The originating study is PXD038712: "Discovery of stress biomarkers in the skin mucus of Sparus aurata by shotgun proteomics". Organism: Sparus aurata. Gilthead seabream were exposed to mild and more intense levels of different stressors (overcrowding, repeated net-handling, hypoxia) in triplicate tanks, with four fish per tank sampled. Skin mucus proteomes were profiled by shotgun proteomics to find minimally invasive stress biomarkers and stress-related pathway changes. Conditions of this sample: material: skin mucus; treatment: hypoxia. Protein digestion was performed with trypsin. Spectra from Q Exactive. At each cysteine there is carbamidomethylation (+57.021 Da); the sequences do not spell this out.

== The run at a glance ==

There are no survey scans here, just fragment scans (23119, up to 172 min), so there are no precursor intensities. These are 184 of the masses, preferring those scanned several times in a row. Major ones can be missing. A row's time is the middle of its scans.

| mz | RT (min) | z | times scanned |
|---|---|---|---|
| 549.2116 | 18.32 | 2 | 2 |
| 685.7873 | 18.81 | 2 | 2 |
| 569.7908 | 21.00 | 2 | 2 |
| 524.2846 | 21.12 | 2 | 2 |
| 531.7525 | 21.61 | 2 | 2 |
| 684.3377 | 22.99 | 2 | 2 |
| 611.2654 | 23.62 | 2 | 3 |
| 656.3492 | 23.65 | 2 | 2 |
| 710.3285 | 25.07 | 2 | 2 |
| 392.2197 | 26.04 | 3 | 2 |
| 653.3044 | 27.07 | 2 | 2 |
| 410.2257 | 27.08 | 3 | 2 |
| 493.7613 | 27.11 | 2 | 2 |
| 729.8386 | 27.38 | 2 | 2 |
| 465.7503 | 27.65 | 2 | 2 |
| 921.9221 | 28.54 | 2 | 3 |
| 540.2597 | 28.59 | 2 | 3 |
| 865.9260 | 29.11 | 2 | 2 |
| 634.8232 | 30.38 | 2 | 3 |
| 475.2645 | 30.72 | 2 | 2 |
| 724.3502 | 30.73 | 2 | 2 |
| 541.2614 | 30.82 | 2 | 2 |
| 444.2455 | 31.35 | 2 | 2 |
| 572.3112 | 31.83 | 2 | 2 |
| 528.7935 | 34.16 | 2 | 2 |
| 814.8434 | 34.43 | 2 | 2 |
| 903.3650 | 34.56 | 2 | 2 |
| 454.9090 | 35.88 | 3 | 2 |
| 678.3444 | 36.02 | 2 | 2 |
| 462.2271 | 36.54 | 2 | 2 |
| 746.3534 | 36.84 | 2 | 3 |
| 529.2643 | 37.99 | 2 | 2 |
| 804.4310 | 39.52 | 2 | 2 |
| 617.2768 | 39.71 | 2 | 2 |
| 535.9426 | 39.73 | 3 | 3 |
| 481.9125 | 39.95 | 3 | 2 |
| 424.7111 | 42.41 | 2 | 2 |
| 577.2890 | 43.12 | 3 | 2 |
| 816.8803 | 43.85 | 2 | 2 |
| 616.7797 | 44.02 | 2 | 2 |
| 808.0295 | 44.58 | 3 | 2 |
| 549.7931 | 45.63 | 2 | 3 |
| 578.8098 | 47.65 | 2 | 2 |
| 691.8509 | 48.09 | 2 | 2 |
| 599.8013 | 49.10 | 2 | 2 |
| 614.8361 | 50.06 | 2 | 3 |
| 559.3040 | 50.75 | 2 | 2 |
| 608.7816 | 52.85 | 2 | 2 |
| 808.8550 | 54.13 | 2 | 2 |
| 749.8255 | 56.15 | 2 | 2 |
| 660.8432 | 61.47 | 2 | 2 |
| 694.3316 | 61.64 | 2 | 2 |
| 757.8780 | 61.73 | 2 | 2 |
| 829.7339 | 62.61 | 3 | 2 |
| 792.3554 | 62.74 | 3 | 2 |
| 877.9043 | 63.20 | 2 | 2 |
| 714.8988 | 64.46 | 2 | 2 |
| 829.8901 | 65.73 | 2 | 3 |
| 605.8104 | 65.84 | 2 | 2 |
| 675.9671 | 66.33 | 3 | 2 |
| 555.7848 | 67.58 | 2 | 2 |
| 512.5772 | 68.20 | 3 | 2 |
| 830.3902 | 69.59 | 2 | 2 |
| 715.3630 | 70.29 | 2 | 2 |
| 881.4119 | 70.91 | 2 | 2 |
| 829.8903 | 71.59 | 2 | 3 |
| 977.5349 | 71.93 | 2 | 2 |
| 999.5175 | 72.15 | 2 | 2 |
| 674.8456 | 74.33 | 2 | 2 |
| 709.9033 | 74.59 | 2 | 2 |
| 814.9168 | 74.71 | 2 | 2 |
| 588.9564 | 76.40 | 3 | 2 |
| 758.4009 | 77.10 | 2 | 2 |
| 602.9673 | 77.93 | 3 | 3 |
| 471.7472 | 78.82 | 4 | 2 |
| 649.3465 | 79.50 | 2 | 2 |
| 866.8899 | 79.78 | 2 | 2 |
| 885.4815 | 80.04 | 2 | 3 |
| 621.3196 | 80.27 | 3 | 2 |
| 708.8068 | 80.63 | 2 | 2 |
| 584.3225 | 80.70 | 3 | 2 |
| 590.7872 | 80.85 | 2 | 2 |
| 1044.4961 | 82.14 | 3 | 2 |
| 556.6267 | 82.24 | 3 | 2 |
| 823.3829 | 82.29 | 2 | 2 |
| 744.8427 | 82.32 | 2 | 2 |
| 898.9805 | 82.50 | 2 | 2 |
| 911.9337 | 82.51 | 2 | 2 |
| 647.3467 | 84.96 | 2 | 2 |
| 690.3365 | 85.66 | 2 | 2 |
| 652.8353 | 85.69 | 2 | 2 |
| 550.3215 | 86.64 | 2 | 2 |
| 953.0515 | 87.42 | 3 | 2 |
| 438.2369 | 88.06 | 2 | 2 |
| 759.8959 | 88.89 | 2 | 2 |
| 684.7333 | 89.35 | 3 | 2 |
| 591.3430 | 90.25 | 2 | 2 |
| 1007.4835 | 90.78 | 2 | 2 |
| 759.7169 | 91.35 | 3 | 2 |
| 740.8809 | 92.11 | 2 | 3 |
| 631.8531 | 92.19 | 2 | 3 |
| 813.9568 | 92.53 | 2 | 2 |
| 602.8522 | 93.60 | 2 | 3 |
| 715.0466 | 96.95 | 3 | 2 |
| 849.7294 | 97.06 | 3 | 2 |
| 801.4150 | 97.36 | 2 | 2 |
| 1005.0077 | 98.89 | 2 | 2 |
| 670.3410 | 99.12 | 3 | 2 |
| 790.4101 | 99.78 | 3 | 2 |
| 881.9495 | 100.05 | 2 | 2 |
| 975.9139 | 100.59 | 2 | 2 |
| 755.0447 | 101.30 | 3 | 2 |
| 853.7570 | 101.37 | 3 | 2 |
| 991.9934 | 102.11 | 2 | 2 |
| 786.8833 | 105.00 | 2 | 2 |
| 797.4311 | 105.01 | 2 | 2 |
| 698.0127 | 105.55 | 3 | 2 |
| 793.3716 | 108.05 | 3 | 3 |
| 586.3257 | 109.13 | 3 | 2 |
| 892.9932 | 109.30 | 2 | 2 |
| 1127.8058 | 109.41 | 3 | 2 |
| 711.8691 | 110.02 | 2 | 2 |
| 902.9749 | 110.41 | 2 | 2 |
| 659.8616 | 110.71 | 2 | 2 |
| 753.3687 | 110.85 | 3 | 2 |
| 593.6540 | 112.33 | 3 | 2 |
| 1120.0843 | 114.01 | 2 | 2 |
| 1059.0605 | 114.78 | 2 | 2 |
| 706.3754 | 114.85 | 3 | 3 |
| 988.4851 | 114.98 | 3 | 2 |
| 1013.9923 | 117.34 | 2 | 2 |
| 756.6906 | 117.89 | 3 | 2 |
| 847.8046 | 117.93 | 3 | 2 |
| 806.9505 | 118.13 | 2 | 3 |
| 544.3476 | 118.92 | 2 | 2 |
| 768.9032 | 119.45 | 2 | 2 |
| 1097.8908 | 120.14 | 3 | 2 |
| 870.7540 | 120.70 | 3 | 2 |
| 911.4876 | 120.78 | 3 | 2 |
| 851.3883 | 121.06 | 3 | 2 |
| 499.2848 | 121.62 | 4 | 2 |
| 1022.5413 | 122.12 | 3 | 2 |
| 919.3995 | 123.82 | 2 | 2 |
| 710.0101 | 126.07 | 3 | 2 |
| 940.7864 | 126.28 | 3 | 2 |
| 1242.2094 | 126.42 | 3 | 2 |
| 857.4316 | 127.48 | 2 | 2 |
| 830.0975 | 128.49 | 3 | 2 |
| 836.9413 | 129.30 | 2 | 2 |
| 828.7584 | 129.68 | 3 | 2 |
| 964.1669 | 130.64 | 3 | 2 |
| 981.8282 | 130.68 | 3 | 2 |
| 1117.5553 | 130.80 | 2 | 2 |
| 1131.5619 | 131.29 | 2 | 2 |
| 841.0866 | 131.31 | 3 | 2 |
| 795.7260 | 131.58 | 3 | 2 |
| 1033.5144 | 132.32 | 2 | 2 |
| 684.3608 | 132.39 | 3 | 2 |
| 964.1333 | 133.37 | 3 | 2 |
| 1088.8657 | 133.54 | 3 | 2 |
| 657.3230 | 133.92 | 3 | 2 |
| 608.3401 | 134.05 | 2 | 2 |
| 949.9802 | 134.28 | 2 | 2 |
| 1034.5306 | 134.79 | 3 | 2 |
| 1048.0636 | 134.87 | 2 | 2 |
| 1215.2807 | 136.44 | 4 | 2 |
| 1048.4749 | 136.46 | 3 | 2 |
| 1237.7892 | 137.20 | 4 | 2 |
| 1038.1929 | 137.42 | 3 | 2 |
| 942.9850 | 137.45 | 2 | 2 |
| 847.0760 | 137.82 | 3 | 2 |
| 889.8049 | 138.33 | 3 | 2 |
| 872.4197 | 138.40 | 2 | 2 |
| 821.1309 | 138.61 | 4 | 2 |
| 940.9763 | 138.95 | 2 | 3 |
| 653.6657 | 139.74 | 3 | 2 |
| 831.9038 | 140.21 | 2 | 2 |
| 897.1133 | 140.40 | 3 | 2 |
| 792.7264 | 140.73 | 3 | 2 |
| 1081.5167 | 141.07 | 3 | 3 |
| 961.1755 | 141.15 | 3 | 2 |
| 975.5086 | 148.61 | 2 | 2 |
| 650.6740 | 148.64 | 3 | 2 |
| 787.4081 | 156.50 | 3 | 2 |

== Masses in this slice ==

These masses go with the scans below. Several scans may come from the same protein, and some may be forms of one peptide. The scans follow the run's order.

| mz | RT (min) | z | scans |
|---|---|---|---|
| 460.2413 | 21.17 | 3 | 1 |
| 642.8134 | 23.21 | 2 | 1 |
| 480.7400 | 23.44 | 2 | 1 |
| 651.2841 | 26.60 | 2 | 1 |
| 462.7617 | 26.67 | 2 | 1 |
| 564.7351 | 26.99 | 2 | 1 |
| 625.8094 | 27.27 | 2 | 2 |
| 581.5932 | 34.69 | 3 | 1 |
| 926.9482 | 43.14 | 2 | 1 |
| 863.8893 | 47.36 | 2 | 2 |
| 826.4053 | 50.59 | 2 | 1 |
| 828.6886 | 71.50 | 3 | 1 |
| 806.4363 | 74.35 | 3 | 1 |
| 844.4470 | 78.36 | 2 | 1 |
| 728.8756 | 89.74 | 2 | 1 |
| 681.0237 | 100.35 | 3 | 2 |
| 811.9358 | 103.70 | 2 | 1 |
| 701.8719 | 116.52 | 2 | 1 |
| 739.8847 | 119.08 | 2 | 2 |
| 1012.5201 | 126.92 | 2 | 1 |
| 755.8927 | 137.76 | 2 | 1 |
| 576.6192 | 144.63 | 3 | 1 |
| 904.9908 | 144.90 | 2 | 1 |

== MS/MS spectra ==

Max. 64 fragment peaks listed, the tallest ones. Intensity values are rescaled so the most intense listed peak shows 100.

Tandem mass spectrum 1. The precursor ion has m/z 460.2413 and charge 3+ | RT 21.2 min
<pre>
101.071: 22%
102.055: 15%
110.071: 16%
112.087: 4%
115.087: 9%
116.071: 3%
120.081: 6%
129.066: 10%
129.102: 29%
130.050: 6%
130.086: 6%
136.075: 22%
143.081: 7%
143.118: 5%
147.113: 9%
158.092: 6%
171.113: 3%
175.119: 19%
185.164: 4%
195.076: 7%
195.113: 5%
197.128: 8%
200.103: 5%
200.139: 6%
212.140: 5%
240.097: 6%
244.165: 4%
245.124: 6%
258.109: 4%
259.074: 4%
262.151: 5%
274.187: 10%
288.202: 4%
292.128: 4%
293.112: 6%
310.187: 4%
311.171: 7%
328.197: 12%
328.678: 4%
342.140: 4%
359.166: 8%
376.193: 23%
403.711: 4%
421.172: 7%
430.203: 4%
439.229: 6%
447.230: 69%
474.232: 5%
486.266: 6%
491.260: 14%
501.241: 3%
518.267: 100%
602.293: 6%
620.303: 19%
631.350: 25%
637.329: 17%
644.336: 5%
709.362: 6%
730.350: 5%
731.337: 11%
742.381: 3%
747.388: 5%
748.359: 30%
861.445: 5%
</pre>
Top hit: KAQYEQIAANSR (prob. 99%)
From: Keratin 5 (LOC115584555, A0A671UA90) (or a close relative)
Fragment assignments: 101.071 [imm(Q)]; 102.055 [imm(E)]; 112.087 [imm(R-NH3)]; 115.087 [AA-CO internal]; 136.075 [imm(Y)]; 143.081 [AA internal]; 158.092 [y1-NH3]; 175.119 [y1]; 200.103 [AQ internal]; 200.139 [b2]; 240.097 [EQ-H2O internal]; 245.124 [y2-NH3]; 258.109 [EQ internal]; 262.151 [y2]; 292.128 [QY internal]; 293.112 [YE internal]; 310.187 [b3-H2O]; 311.171 [b3-NH3]; 328.197 [b3]; 359.166 [y3-NH3]; 376.193 [y3]; 421.172 [QYE internal]; 430.203 [y4-NH3]; 447.230 [y4]; 474.232 [b4-NH3]; 491.260 [b4]; 501.241 [y5-NH3]; 518.267 [y5]; 602.293 [b5-H2O]; 620.303 [b5]; 631.350 [y6]; 730.350 [b6-H2O]; 731.337 [b6-NH3]; 742.381 [y7-NH3]; 748.359 [b6]; 861.445 [b7]

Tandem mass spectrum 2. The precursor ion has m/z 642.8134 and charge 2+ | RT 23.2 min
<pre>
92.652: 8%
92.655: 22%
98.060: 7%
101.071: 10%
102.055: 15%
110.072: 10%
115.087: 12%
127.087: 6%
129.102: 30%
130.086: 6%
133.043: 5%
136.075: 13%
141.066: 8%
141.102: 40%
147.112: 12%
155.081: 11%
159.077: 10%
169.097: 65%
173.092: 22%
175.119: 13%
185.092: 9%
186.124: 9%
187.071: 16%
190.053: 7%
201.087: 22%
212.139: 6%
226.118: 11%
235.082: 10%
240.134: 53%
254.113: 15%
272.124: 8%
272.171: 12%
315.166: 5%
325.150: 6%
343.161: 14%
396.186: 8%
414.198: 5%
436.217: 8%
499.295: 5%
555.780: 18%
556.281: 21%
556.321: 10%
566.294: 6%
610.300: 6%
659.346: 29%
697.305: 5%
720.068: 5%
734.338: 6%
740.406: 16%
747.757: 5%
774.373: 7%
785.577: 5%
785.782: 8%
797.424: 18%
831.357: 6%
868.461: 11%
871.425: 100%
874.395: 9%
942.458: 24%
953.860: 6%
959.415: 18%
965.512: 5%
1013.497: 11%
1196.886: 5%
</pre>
Top hit: no reliable match

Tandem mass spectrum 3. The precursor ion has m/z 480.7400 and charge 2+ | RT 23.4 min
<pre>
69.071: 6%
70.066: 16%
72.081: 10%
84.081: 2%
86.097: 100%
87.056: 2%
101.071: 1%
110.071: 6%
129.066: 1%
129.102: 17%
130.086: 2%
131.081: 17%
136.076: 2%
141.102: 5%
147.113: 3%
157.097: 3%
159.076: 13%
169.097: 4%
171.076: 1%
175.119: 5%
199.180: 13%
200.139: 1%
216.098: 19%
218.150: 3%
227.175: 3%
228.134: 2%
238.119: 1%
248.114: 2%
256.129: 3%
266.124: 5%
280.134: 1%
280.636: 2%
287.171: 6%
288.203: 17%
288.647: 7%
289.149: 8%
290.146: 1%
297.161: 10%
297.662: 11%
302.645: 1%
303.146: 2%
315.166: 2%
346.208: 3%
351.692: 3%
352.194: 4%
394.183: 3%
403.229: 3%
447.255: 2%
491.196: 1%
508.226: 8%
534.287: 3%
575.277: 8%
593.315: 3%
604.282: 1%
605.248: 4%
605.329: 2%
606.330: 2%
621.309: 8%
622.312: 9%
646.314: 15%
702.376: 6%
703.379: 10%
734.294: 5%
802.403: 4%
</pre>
Top hit: SAGVAGDDLR (prob. 99%)
From: Keratin 5 (LOC115584555, A0A671UA90) (or a close relative)
Fragment assignments: 72.081 [imm(V)]; 86.097 [imm(L/I)]; 101.071 [AG-CO internal]; 129.066 [AG internal]; 129.102 [GV-CO internal]; 131.081 [a2]; 157.097 [GV internal]; 159.076 [b2]; 175.119 [y1]; 216.098 [b3]; 228.134 [AGV internal]; 287.171 [a4]; 288.203 [y2]; 315.166 [b4]; 403.229 [y3]; 575.277 [y5]; 646.314 [y6]; 802.403 [y8]

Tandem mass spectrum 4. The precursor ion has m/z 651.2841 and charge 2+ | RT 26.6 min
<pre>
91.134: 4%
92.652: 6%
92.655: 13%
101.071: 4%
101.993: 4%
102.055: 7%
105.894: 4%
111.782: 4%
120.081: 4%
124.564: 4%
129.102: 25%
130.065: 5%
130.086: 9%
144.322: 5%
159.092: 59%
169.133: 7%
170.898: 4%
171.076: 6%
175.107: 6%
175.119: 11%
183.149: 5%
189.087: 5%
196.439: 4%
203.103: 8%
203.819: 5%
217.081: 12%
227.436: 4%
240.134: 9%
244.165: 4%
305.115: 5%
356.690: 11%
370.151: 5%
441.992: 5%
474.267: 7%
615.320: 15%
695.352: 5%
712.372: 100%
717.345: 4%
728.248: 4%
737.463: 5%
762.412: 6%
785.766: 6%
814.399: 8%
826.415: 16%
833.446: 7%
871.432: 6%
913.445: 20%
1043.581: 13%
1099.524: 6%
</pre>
Top hit: unassigned

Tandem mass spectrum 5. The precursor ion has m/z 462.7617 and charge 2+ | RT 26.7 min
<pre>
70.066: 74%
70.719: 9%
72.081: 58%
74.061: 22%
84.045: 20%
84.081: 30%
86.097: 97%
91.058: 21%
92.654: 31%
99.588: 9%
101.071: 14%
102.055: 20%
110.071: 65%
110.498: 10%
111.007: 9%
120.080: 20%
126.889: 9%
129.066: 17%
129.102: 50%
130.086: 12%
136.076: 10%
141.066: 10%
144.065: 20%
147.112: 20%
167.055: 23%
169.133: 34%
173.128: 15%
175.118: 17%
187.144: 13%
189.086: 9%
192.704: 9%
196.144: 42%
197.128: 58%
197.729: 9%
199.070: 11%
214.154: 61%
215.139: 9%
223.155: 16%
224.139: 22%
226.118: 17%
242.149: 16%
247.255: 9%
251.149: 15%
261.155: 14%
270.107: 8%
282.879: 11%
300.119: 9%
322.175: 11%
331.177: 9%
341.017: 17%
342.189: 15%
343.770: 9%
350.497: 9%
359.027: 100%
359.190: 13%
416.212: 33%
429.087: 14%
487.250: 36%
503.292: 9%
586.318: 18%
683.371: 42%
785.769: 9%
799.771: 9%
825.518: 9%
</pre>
Top hit: QLPVAGPDK (prob. 99%)
From: Alpha-endosulfine (ENSA, A0A671VI37)
Fragment assignments: 70.066 [imm(P)]; 72.081 [imm(V)]; 84.045 [imm(Q-NH3)]; 84.081 [imm(K-NH3)]; 86.097 [imm(L/I)]; 101.071 [a1]; 129.102 [y1-H2O]; 130.086 [y1-NH3]; 147.112 [y1]; 214.154 [a2]; 224.139 [b2-H2O]; 226.118 [AGP internal]; 242.149 [b2]; 270.107 [GPD internal]; 322.175 [b3-NH3]; 342.189 [y7²⁺]; 359.190 [y3]; 416.212 [y4]; 487.250 [y5]; 586.318 [y6]; 683.371 [y7]

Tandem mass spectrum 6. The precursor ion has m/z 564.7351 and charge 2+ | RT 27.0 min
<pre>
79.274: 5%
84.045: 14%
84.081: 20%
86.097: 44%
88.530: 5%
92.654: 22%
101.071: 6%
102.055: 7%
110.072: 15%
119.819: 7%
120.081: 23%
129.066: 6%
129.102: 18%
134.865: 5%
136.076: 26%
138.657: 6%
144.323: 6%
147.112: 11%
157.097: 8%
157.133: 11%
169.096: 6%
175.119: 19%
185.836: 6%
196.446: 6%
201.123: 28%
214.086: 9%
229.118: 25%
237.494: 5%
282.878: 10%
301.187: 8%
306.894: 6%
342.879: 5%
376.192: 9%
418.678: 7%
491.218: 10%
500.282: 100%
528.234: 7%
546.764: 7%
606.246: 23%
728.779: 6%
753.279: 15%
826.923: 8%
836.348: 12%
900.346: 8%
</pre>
Top hit: VEFM(ox)DDSNR (prob. 99%)
From: Small ribosomal subunit protein eS28 (RPS28, A0A671TY77)
Fragment assignments: 84.045 [imm(E-H2O)]; 102.055 [imm(E)]; 120.081 [imm(F)]; 175.119 [y1]; 201.123 [a2]; 229.118 [b2]; 376.192 [b3]; 491.218 [y4]; 606.246 [y5]; 753.279 [b6]; 836.348 [y7-CH4SO]; 900.346 [y7]

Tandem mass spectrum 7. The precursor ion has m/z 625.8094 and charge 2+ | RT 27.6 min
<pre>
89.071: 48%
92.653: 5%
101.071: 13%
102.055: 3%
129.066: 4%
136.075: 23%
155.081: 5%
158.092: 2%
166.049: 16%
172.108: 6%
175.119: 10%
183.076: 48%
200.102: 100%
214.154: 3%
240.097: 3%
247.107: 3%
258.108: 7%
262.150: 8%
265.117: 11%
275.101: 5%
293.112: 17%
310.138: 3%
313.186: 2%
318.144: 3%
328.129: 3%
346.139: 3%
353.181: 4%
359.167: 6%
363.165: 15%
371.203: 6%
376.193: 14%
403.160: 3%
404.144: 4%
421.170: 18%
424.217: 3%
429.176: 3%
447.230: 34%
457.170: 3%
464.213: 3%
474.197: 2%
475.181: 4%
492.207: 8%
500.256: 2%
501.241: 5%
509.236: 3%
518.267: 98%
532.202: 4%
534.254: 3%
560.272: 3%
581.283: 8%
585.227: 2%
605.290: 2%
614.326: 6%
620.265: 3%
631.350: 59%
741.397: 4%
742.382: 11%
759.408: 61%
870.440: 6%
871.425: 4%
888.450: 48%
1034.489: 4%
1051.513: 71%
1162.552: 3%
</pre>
Compared with scan 1, this peptide measures about 128.10 Da lighter. Shared peaks include that scan's y1, y2, y3, y4, y5 and y6. Shifted by that mass: scan 1's b3 to 200.102 (b2 here), b4 to 363.165 (b3 here), b5 to 492.207 (b4 here), b6 to 620.265 (b5 here).
Top hit: AQYEQIAANSR (prob. 99%)
From: Keratin 5 (LOC115584555, A0A671UA90) (or a close relative)
Fragment assignments: 101.071 [imm(Q)]; 102.055 [imm(E)]; 136.075 [imm(Y)]; 158.092 [y1-NH3]; 172.108 [a2]; 175.119 [y1]; 183.076 [b2-NH3]; 200.102 [b2]; 240.097 [EQ-H2O internal]; 258.108 [EQ internal]; 262.150 [y2]; 265.117 [YE-CO internal]; 275.101 [YE-H2O internal]; 293.112 [YE internal]; 313.186 [QIA internal]; 346.139 [b3-NH3]; 359.167 [y3-NH3]; 363.165 [b3]; 371.203 [y7-H2O²⁺]; 376.193 [y3]; 403.160 [QYE-H2O internal]; 421.170 [QYE internal]; 447.230 [y4]; 464.213 [a4]; 474.197 [b4-H2O]; 475.181 [b4-NH3]; 492.207 [b4]; 500.256 [y5-H2O]; 501.241 [y5-NH3]; 518.267 [y5]; 534.254 [YEQI internal]; 581.283 [y10-H2O²⁺]; 614.326 [y6-NH3]; 620.265 [b5]; 631.350 [y6]; 741.397 [y7-H2O]; 742.382 [y7-NH3]; 759.408 [y7]; 870.440 [y8-H2O]; 871.425 [y8-NH3]; 888.450 [y8]; 1034.489 [y9-NH3]; 1051.513 [y9]; 1162.552 [y10-NH3]

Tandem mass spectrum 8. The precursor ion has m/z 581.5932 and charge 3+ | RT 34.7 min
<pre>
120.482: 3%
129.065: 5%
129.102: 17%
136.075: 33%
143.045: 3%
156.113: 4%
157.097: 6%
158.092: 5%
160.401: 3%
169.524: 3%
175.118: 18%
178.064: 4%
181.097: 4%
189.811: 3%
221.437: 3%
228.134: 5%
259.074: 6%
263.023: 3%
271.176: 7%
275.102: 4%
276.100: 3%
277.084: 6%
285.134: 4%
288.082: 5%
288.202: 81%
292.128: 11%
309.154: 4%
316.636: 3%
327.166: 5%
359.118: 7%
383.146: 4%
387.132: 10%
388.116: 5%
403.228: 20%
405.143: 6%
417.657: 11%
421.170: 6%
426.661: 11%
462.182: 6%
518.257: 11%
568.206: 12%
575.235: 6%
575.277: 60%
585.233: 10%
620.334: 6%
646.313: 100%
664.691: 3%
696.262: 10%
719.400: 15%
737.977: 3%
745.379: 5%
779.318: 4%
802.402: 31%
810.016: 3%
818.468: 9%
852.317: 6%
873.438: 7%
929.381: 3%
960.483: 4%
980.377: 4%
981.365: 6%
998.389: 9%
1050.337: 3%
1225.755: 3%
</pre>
Compared with scan 3, the neutral mass is about 782.29 Da heavier. The peaks in common include that scan's y1, y2, y3, y5, y6 and y8. Moved by the same mass: scan 3's b3 to 998.389 (b9 here).
Top hit: YQEM(ox)QSSAGVAGDDLR (prob. 99%)
From: Keratin 5 (LOC115584555, A0A671UA90) (or a close relative)
Fragment assignments: 129.065 [AG internal]; 129.102 [GV-CO internal]; 136.075 [imm(Y)]; 157.097 [GV internal]; 158.092 [y1-NH3]; 175.118 [y1]; 228.134 [AGV internal]; 259.074 [EM(ox)-H2O internal]; 271.176 [y2-NH3]; 275.102 [b2-NH3]; 276.100 [M(ox)Q internal]; 277.084 [EM(ox) internal]; 288.082 [GDD internal]; 288.202 [y2]; 292.128 [b2]; 359.118 [AGDD internal]; 387.132 [QEM(ox)-H2O internal]; 403.228 [y3]; 405.143 [QEM(ox) internal]; 421.170 [b3]; 518.257 [y4]; 568.206 [b4]; 575.277 [y5]; 646.313 [y6]; 696.262 [b5]; 745.379 [y7]; 802.402 [y8]; 852.317 [b7-H2O]; 873.438 [y9]; 980.377 [b9-H2O]; 981.365 [b9-NH3]; 998.389 [b9]

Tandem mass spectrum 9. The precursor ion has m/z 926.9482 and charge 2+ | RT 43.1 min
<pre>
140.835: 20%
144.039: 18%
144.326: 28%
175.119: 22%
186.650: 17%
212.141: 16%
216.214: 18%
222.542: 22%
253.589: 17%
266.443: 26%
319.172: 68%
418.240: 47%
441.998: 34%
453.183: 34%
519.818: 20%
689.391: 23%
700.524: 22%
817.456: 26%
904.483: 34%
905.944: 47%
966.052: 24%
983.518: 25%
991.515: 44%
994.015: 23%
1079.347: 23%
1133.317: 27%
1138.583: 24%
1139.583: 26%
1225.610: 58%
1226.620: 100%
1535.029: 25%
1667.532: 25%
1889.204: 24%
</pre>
Top hit: AGGGGGGGRSFSSQSAIVGSR with an M+1 precursor (prob. 90%)
From: Keratin 5 (LOC115584555, A0A671UA90) (or a close relative)
Fragment assignments: 175.119 [y1]; 319.172 [y3]; 418.240 [y4]; 453.183 [b8-H2O]; 689.391 [y7]; 817.456 [y8]; 904.483 [y9]; 991.515 [y10]; 1138.583 [y11]; 1139.583 [y11+i]; 1225.610 [y12]; 1226.620 [y12+i]

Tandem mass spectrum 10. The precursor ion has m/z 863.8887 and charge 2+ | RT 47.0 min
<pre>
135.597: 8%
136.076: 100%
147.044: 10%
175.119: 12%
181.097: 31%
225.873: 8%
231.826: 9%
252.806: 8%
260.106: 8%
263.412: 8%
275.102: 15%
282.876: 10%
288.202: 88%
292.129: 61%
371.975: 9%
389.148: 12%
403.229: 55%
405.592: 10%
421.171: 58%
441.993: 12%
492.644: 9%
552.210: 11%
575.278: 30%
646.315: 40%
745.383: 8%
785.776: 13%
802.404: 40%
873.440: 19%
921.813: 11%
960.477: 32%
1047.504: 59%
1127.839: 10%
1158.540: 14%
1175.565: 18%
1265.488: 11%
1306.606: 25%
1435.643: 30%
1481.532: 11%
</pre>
Relative to scan 8, this peptide measures about 15.99 Da lighter. Recurring here: scan 8's y1, y2, y3, y5, y6, y7, y8 and y9. Shifted by that mass: scan 8's b4 to 552.210.
Top hit: YQEMQSSAGVAGDDLR (prob. 99%)
From: Keratin 5 (LOC115584555, A0A671UA90) (or a close relative)
Fragment assignments: 136.076 [imm(Y)]; 175.119 [y1]; 260.106 [MQ internal]; 275.102 [b2-NH3]; 288.202 [y2]; 292.129 [b2]; 389.148 [QEM internal]; 403.229 [y3]; 421.171 [b3]; 552.210 [b4]; 575.278 [y5]; 646.315 [y6]; 745.383 [y7]; 802.404 [y8]; 873.440 [y9]; 960.477 [y10]; 1047.504 [y11]; 1158.540 [y12-NH3]; 1175.565 [y12]; 1306.606 [y13]; 1435.643 [y14]

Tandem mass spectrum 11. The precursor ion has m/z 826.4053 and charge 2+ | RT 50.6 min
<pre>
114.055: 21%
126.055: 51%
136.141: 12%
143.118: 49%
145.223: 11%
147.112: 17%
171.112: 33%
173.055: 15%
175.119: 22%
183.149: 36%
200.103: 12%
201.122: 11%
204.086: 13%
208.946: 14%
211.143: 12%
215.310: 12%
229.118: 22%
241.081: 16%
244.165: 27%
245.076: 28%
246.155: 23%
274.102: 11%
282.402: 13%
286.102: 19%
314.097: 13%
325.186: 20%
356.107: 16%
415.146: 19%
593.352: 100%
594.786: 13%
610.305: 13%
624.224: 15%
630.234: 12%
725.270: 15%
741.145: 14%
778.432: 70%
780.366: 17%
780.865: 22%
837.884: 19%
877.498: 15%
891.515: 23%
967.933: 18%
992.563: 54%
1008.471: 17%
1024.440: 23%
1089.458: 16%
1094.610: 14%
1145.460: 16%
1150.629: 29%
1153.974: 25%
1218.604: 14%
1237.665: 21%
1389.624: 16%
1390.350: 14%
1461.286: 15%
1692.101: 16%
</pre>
Top hit: (ac)-AGDESGTTLGQPHLAR (prob. 99%)
From: protein-synthesizing GTPase (EIF2S3B, A0A671XBB7)
Fragment assignments: 114.055 [b1]; 175.119 [y1]; 246.155 [y2]; 274.102 [ESG internal]; 286.102 [b3]; 415.146 [b4]; 593.352 [y5]; 778.432 [y7]; 891.515 [y8]; 992.563 [y9]; 1150.629 [y11]; 1237.665 [y12]; 1389.624 [b14-NH3]

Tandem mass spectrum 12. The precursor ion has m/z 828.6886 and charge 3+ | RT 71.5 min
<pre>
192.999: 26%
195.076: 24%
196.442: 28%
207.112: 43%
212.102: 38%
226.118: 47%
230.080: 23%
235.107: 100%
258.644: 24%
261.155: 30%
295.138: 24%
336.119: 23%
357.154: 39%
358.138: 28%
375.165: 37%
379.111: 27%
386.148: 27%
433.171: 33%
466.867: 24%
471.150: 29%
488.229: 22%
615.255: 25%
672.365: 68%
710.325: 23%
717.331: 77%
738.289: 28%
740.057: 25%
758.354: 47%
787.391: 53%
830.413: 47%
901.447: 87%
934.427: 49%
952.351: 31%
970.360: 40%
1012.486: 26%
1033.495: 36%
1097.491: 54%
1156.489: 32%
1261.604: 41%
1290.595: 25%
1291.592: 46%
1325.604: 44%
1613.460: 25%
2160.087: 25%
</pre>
Top hit: NPYGDYDGSPQCTQALFDNHGK (prob. 90%)
From: Glutathione S-transferase LANCL1 (LANCL1, A0A671WZI2)
Fragment assignments: 195.076 [b2-NH3]; 212.102 [b2]; 336.119 [YGD internal]; 357.154 [b3-H2O]; 358.138 [b3-NH3]; 375.165 [b3]; 386.148 [PQC internal]; 433.171 [PYGD internal]; 615.255 [PQCTQ internal]; 717.331 [y6]; 758.354 [y13²⁺]; 830.413 [y7]; 901.447 [y8]; 1012.486 [y9-NH3]; 1290.595 [y11]

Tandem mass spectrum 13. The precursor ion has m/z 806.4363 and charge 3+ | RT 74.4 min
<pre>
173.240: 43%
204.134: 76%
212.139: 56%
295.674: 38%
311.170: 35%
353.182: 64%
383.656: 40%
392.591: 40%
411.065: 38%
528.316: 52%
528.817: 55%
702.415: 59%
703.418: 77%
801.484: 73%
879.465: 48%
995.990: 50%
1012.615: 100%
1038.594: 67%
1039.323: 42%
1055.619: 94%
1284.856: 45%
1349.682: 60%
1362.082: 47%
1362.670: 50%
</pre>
Top hit: unknown

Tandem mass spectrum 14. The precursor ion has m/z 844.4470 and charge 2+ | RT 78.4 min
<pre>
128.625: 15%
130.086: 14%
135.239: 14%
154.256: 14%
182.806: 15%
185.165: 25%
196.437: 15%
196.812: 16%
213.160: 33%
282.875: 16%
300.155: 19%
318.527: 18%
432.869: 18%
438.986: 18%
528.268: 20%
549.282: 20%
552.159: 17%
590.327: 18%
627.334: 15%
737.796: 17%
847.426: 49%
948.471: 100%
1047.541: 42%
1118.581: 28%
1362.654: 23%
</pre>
Top hit: LVLDEAVTGAETQSVR (prob. 90%)
From: Anamorsin (CIAPIN1, A0A671WKT7)
Fragment assignments: 185.165 [a2]; 213.160 [b2]; 300.155 [EAV internal]; 590.327 [y5]; 847.426 [y8]; 948.471 [y9]; 1047.541 [y10]; 1118.581 [y11]; 1362.654 [y13]

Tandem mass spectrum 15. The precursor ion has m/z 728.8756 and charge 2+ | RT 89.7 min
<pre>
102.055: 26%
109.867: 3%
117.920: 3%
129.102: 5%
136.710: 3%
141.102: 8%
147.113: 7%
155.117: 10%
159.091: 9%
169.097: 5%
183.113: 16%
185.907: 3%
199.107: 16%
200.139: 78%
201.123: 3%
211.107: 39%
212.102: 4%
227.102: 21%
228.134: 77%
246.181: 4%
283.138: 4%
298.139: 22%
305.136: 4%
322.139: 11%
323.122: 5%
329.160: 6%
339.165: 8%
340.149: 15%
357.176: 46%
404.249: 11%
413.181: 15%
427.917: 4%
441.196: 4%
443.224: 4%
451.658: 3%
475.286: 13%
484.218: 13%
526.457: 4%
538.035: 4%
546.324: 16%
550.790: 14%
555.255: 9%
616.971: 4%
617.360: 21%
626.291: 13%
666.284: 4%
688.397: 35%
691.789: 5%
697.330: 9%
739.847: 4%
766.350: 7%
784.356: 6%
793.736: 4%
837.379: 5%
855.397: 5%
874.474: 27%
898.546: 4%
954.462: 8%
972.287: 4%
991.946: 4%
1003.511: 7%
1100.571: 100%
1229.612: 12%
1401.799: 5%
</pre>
Top hit: NLEPEWAAAASAVK (prob. 99%)
From: Protein disulfide-isomerase A6 (PDIA6, A0A671WDS1)
Fragment assignments: 102.055 [imm(E)]; 129.102 [y1-H2O]; 147.113 [y1]; 159.091 [imm(W)]; 199.107 [EP-CO internal]; 200.139 [a2]; 211.107 [b2-NH3]; 227.102 [EP internal]; 228.134 [b2]; 246.181 [y2]; 329.160 [WAA internal]; 339.165 [b3-H2O]; 340.149 [b3-NH3]; 357.176 [b3]; 404.249 [y4]; 413.181 [PEW internal]; 475.286 [y5]; 484.218 [PEWA internal]; 546.324 [y6]; 550.790 [y11²⁺]; 555.255 [PEWAA internal]; 617.360 [y7]; 626.291 [PEWAAA internal]; 688.397 [y8]; 874.474 [y9]; 1003.511 [y10]; 1100.571 [y11]; 1229.612 [y12]

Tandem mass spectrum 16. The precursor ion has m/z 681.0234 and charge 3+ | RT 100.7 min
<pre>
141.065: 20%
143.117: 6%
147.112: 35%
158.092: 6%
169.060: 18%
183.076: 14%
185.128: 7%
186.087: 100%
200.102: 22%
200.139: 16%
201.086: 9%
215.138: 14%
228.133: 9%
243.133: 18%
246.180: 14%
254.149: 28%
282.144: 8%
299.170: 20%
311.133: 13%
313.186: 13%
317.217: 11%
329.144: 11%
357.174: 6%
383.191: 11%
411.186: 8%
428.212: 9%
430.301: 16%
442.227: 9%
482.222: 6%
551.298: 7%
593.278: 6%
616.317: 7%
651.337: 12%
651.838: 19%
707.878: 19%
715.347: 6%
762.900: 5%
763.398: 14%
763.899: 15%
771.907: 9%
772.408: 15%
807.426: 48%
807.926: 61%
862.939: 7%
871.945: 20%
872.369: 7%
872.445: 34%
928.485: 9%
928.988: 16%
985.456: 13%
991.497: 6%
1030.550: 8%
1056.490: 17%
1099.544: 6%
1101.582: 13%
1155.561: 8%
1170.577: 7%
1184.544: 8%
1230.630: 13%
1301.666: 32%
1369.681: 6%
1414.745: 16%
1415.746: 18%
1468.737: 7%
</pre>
Top hit: ANLEAQIAEAEERGELAVK (prob. 99%)
From: Keratin 5 (LOC115584555, A0A671UA90) (or a close relative)
Fragment assignments: 147.112 [y1]; 158.092 [a2]; 169.060 [b2-NH3]; 183.076 [EA-H2O internal]; 185.128 [IA internal]; 186.087 [b2]; 200.102 [AQ internal]; 200.139 [NL-CO internal]; 201.086 [EA internal]; 215.138 [LE-CO internal]; 228.133 [NL internal]; 243.133 [LE internal]; 246.180 [y2]; 282.144 [b3-NH3]; 299.170 [b3]; 311.133 [EAQ-H2O internal]; 313.186 [AQI internal]; 317.217 [y3]; 329.144 [EAQ internal]; 357.174 [NLE internal]; 411.186 [b4-NH3]; 428.212 [b4]; 430.301 [y4]; 442.227 [LEAQ internal]; 482.222 [b5-NH3]; 551.298 [y10²⁺]; 651.337 [y12²⁺]; 707.878 [y13²⁺]; 762.900 [y14-H2O²⁺]; 763.398 [y14-NH3²⁺]; 763.899 [y14-NH3²⁺+i]; 771.907 [y14²⁺]; 772.408 [y14²⁺+i]; 807.426 [y15²⁺]; 807.926 [y15²⁺+i]; 871.945 [y16²⁺]; 872.445 [y16²⁺+i]; 928.485 [y17²⁺]; 928.988 [y17²⁺+i]; 1030.550 [y9]; 1101.582 [y10]; 1230.630 [y11]; 1301.666 [y12]; 1414.745 [y13]; 1415.746 [y13+i]

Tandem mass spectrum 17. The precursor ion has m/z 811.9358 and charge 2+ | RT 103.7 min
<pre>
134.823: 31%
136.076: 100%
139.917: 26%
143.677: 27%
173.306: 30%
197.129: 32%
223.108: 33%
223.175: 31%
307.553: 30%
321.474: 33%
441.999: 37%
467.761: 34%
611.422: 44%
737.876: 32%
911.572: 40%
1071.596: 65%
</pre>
Top hit: SSYTLCVNSPLIIR (prob. 60%)
From: Epithelial splicing regulatory protein 2 (ESRP2, A0A671VGH8), if the peptide is right
Fragment assignments: 136.076 [imm(Y)]; 611.422 [y5]; 911.572 [y8]; 1071.596 [y9]

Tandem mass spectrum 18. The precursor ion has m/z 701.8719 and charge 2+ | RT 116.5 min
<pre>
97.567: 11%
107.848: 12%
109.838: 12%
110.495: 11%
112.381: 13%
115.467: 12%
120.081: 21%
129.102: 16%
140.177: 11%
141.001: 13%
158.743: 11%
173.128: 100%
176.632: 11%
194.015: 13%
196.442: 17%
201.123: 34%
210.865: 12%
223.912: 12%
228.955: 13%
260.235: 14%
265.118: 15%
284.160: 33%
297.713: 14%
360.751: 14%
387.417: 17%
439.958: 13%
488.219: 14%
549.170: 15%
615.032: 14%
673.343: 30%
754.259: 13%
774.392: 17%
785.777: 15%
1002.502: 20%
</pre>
Top hit: SITVIDTPGWWK (prob. 90%)
From: AIG1-type G domain-containing protein (A0A671U0M7)
Fragment assignments: 129.102 [y1-H2O]; 173.128 [a2]; 201.123 [b2]; 284.160 [b3-H2O]; 673.343 [y5]; 774.392 [y6]; 1002.502 [y8]

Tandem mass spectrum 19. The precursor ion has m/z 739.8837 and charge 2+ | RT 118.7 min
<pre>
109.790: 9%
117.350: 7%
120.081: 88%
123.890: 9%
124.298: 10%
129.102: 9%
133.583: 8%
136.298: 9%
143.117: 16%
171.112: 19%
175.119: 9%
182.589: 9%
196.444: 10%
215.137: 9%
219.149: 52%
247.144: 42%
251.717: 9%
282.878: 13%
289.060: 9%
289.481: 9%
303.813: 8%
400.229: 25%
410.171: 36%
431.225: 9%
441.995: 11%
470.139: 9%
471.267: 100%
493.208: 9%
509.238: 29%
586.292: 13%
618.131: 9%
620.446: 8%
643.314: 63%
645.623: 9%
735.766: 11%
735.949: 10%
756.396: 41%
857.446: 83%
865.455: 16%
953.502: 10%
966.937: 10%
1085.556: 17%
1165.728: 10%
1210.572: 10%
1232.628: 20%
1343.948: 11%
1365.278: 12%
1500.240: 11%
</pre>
Top hit: VFFDITIGDAPAGR (prob. 99%)
From: Peptidyl-prolyl cis-trans isomerase (LOC115592636, A0A671YKH6)
Fragment assignments: 120.081 [imm(F)]; 143.117 [IG-CO internal]; 171.112 [IG internal]; 175.119 [y1]; 215.137 [IT internal]; 219.149 [a2]; 247.144 [b2]; 400.229 [y4]; 410.171 [FFD internal]; 471.267 [y5]; 509.238 [b4]; 586.292 [y6]; 643.314 [y7]; 756.396 [y8]; 857.446 [y9]; 953.502 [y10-NH3]; 1085.556 [y11]; 1232.628 [y12]

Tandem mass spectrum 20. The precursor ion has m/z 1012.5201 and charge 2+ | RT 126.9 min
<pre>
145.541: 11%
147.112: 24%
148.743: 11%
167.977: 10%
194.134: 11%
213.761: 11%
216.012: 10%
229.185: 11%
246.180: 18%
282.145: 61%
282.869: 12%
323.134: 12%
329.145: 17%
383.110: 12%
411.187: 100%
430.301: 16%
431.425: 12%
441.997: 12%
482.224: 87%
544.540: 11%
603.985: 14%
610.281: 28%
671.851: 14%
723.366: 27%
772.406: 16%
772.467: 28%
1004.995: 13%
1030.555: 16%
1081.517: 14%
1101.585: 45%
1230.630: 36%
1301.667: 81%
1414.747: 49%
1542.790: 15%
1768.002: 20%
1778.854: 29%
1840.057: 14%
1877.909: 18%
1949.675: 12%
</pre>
Compared with scan 16, the neutral mass is about 17.02 Da lighter. Recurring here: scan 16's y1, y2, y4, y9, y10, y11, y12 and y13. Shifted by that mass: that scan's b3 to 282.145, b4 to 411.187.
Top hit: AN(-nh3)LEAQIAEAEERGELAVK (prob. 70%)
From: Keratin 5 (LOC115584555, A0A671UA90) (or a close relative), if the peptide is right
Fragment assignments: 147.112 [y1]; 246.180 [y2]; 282.145 [b3]; 329.145 [EAQ internal]; 411.187 [b4]; 430.301 [y4]; 482.224 [b5]; 610.281 [b6]; 723.366 [b7]; 772.467 [y7]; 1030.555 [y9]; 1101.585 [y10]; 1230.630 [y11]; 1301.667 [y12]; 1414.747 [y13]; 1778.854 [b17]; 1877.909 [b18]

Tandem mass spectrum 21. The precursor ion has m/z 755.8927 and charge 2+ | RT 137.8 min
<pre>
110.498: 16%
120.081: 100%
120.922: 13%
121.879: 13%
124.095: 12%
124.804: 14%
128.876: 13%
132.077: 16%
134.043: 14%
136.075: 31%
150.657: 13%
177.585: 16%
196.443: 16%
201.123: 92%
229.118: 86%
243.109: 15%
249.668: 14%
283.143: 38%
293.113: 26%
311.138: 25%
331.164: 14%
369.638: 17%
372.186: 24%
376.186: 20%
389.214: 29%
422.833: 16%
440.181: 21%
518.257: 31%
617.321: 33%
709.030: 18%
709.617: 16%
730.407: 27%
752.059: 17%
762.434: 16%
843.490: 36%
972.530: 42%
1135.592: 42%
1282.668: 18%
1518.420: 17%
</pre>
Top hit: DIFYEILVENQK (prob. 99%)
From: PYD and CARD domain containing (LOC115567534, A0A671Y314)
Fragment assignments: 120.081 [imm(F)]; 136.075 [imm(Y)]; 201.123 [a2]; 229.118 [b2]; 243.109 [NQ internal]; 283.143 [FY-CO internal]; 293.113 [YE internal]; 311.138 [FY internal]; 372.186 [y3-NH3]; 376.186 [b3]; 389.214 [y3]; 440.181 [FYE internal]; 518.257 [y4]; 617.321 [y5]; 730.407 [y6]; 843.490 [y7]; 972.530 [y8]; 1135.592 [y9]; 1282.668 [y10]

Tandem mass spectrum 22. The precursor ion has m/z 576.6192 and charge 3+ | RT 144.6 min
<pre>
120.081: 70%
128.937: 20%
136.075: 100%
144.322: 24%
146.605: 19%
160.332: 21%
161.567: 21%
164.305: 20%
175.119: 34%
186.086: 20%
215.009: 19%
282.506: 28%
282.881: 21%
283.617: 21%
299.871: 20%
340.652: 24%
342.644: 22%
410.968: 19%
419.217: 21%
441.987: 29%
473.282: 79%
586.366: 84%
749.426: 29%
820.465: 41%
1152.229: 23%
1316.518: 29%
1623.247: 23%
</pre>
Top hit: SNIDAMFEAYIANLR (prob. 90%)
From: Keratin 5 (LOC115584555, A0A671UA90) (or a close relative)
Fragment assignments: 120.081 [imm(F)]; 136.075 [imm(Y)]; 175.119 [y1]; 186.086 [AN internal]; 473.282 [y4]; 586.366 [y5]; 749.426 [y6]; 820.465 [y7]

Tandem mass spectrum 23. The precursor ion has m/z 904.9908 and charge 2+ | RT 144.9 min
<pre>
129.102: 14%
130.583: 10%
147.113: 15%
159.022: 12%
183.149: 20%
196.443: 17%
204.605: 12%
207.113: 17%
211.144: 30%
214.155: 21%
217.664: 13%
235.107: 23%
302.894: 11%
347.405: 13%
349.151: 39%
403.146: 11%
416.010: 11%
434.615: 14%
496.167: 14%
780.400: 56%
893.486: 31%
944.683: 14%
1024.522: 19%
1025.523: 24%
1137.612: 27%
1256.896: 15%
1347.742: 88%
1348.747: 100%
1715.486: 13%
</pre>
Top hit: SFNLPLLMLGGGGYTIR (prob. 90%)
From: Histone deacetylase 1 (HDAC1, A0A671WHX6)
Fragment assignments: 183.149 [LP-CO internal]; 207.113 [a2]; 211.144 [LP internal]; 235.107 [b2]; 349.151 [b3]; 780.400 [y8]; 893.486 [y9]; 1024.522 [y10]; 1025.523 [y10+i]; 1137.612 [y11]; 1347.742 [y13]; 1348.747 [y13+i]

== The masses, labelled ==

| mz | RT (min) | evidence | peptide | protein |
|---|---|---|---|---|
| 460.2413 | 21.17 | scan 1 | KAQYEQIAANSR | Keratin 5 (A0A671UA90) (or a close relative) |
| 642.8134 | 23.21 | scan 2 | unlabelled | - |
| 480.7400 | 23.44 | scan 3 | SAGVAGDDLR | Keratin 5 (A0A671UA90) (or a close relative) |
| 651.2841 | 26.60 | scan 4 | unlabelled | - |
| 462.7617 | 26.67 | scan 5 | QLPVAGPDK | ENSA |
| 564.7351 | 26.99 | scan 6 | VEFM(ox)DDSNR | RPS28 |
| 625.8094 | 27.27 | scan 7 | AQYEQIAANSR | Keratin 5 (A0A671UA90) (or a close relative) |
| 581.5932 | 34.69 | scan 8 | YQEM(ox)QSSAGVAGDDLR | Keratin 5 (A0A671UA90) (or a close relative) |
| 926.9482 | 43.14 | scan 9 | AGGGGGGGRSFSSQSAIVGSR with an M+1 precursor | Keratin 5 (A0A671UA90) (or a close relative) |
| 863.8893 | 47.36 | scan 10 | YQEMQSSAGVAGDDLR | Keratin 5 (A0A671UA90) (or a close relative) |
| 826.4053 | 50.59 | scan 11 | (ac)-AGDESGTTLGQPHLAR | EIF2S3B |
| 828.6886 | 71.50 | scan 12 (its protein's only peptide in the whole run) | NPYGDYDGSPQCTQALFDNHGK | LANCL1 (rests on one peptide) |
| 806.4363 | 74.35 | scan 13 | unlabelled | - |
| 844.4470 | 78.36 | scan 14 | LVLDEAVTGAETQSVR | CIAPIN1 |
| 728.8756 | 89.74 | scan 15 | NLEPEWAAAASAVK | PDIA6 |
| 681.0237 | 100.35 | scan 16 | ANLEAQIAEAEERGELAVK | Keratin 5 (A0A671UA90) (or a close relative) |
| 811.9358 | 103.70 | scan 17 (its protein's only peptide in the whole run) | SSYTLCVNSPLIIR (uncertain) | ESRP2, if the peptide is right (rests on one peptide) |
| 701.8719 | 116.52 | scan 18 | SITVIDTPGWWK | AIG1-type G domain-containing protein (A0A671U0M7) |
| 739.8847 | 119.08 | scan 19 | VFFDITIGDAPAGR | Peptidyl-prolyl cis-trans isomerase (A0A671YKH6) |
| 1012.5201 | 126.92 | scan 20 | AN(-nh3)LEAQIAEAEERGELAVK (uncertain) | Keratin 5 (A0A671UA90) (or a close relative), if the peptide is right |
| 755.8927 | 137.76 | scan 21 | DIFYEILVENQK | PYD and CARD domain containing (A0A671Y314) |
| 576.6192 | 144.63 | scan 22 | SNIDAMFEAYIANLR | Keratin 5 (A0A671UA90) (or a close relative) |
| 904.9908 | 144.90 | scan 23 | SFNLPLLMLGGGGYTIR | HDAC1 |

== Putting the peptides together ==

- Scans 1, 3, 7, 8, 9, 10, 16 and 22: 7 peptides of Keratin 5 (LOC115584555, A0A671UA90). These scans cover residues 37-57, 201-215, 331-342, 353-368 and 396-414 of its 561 residues. Scan 20 may belong here too.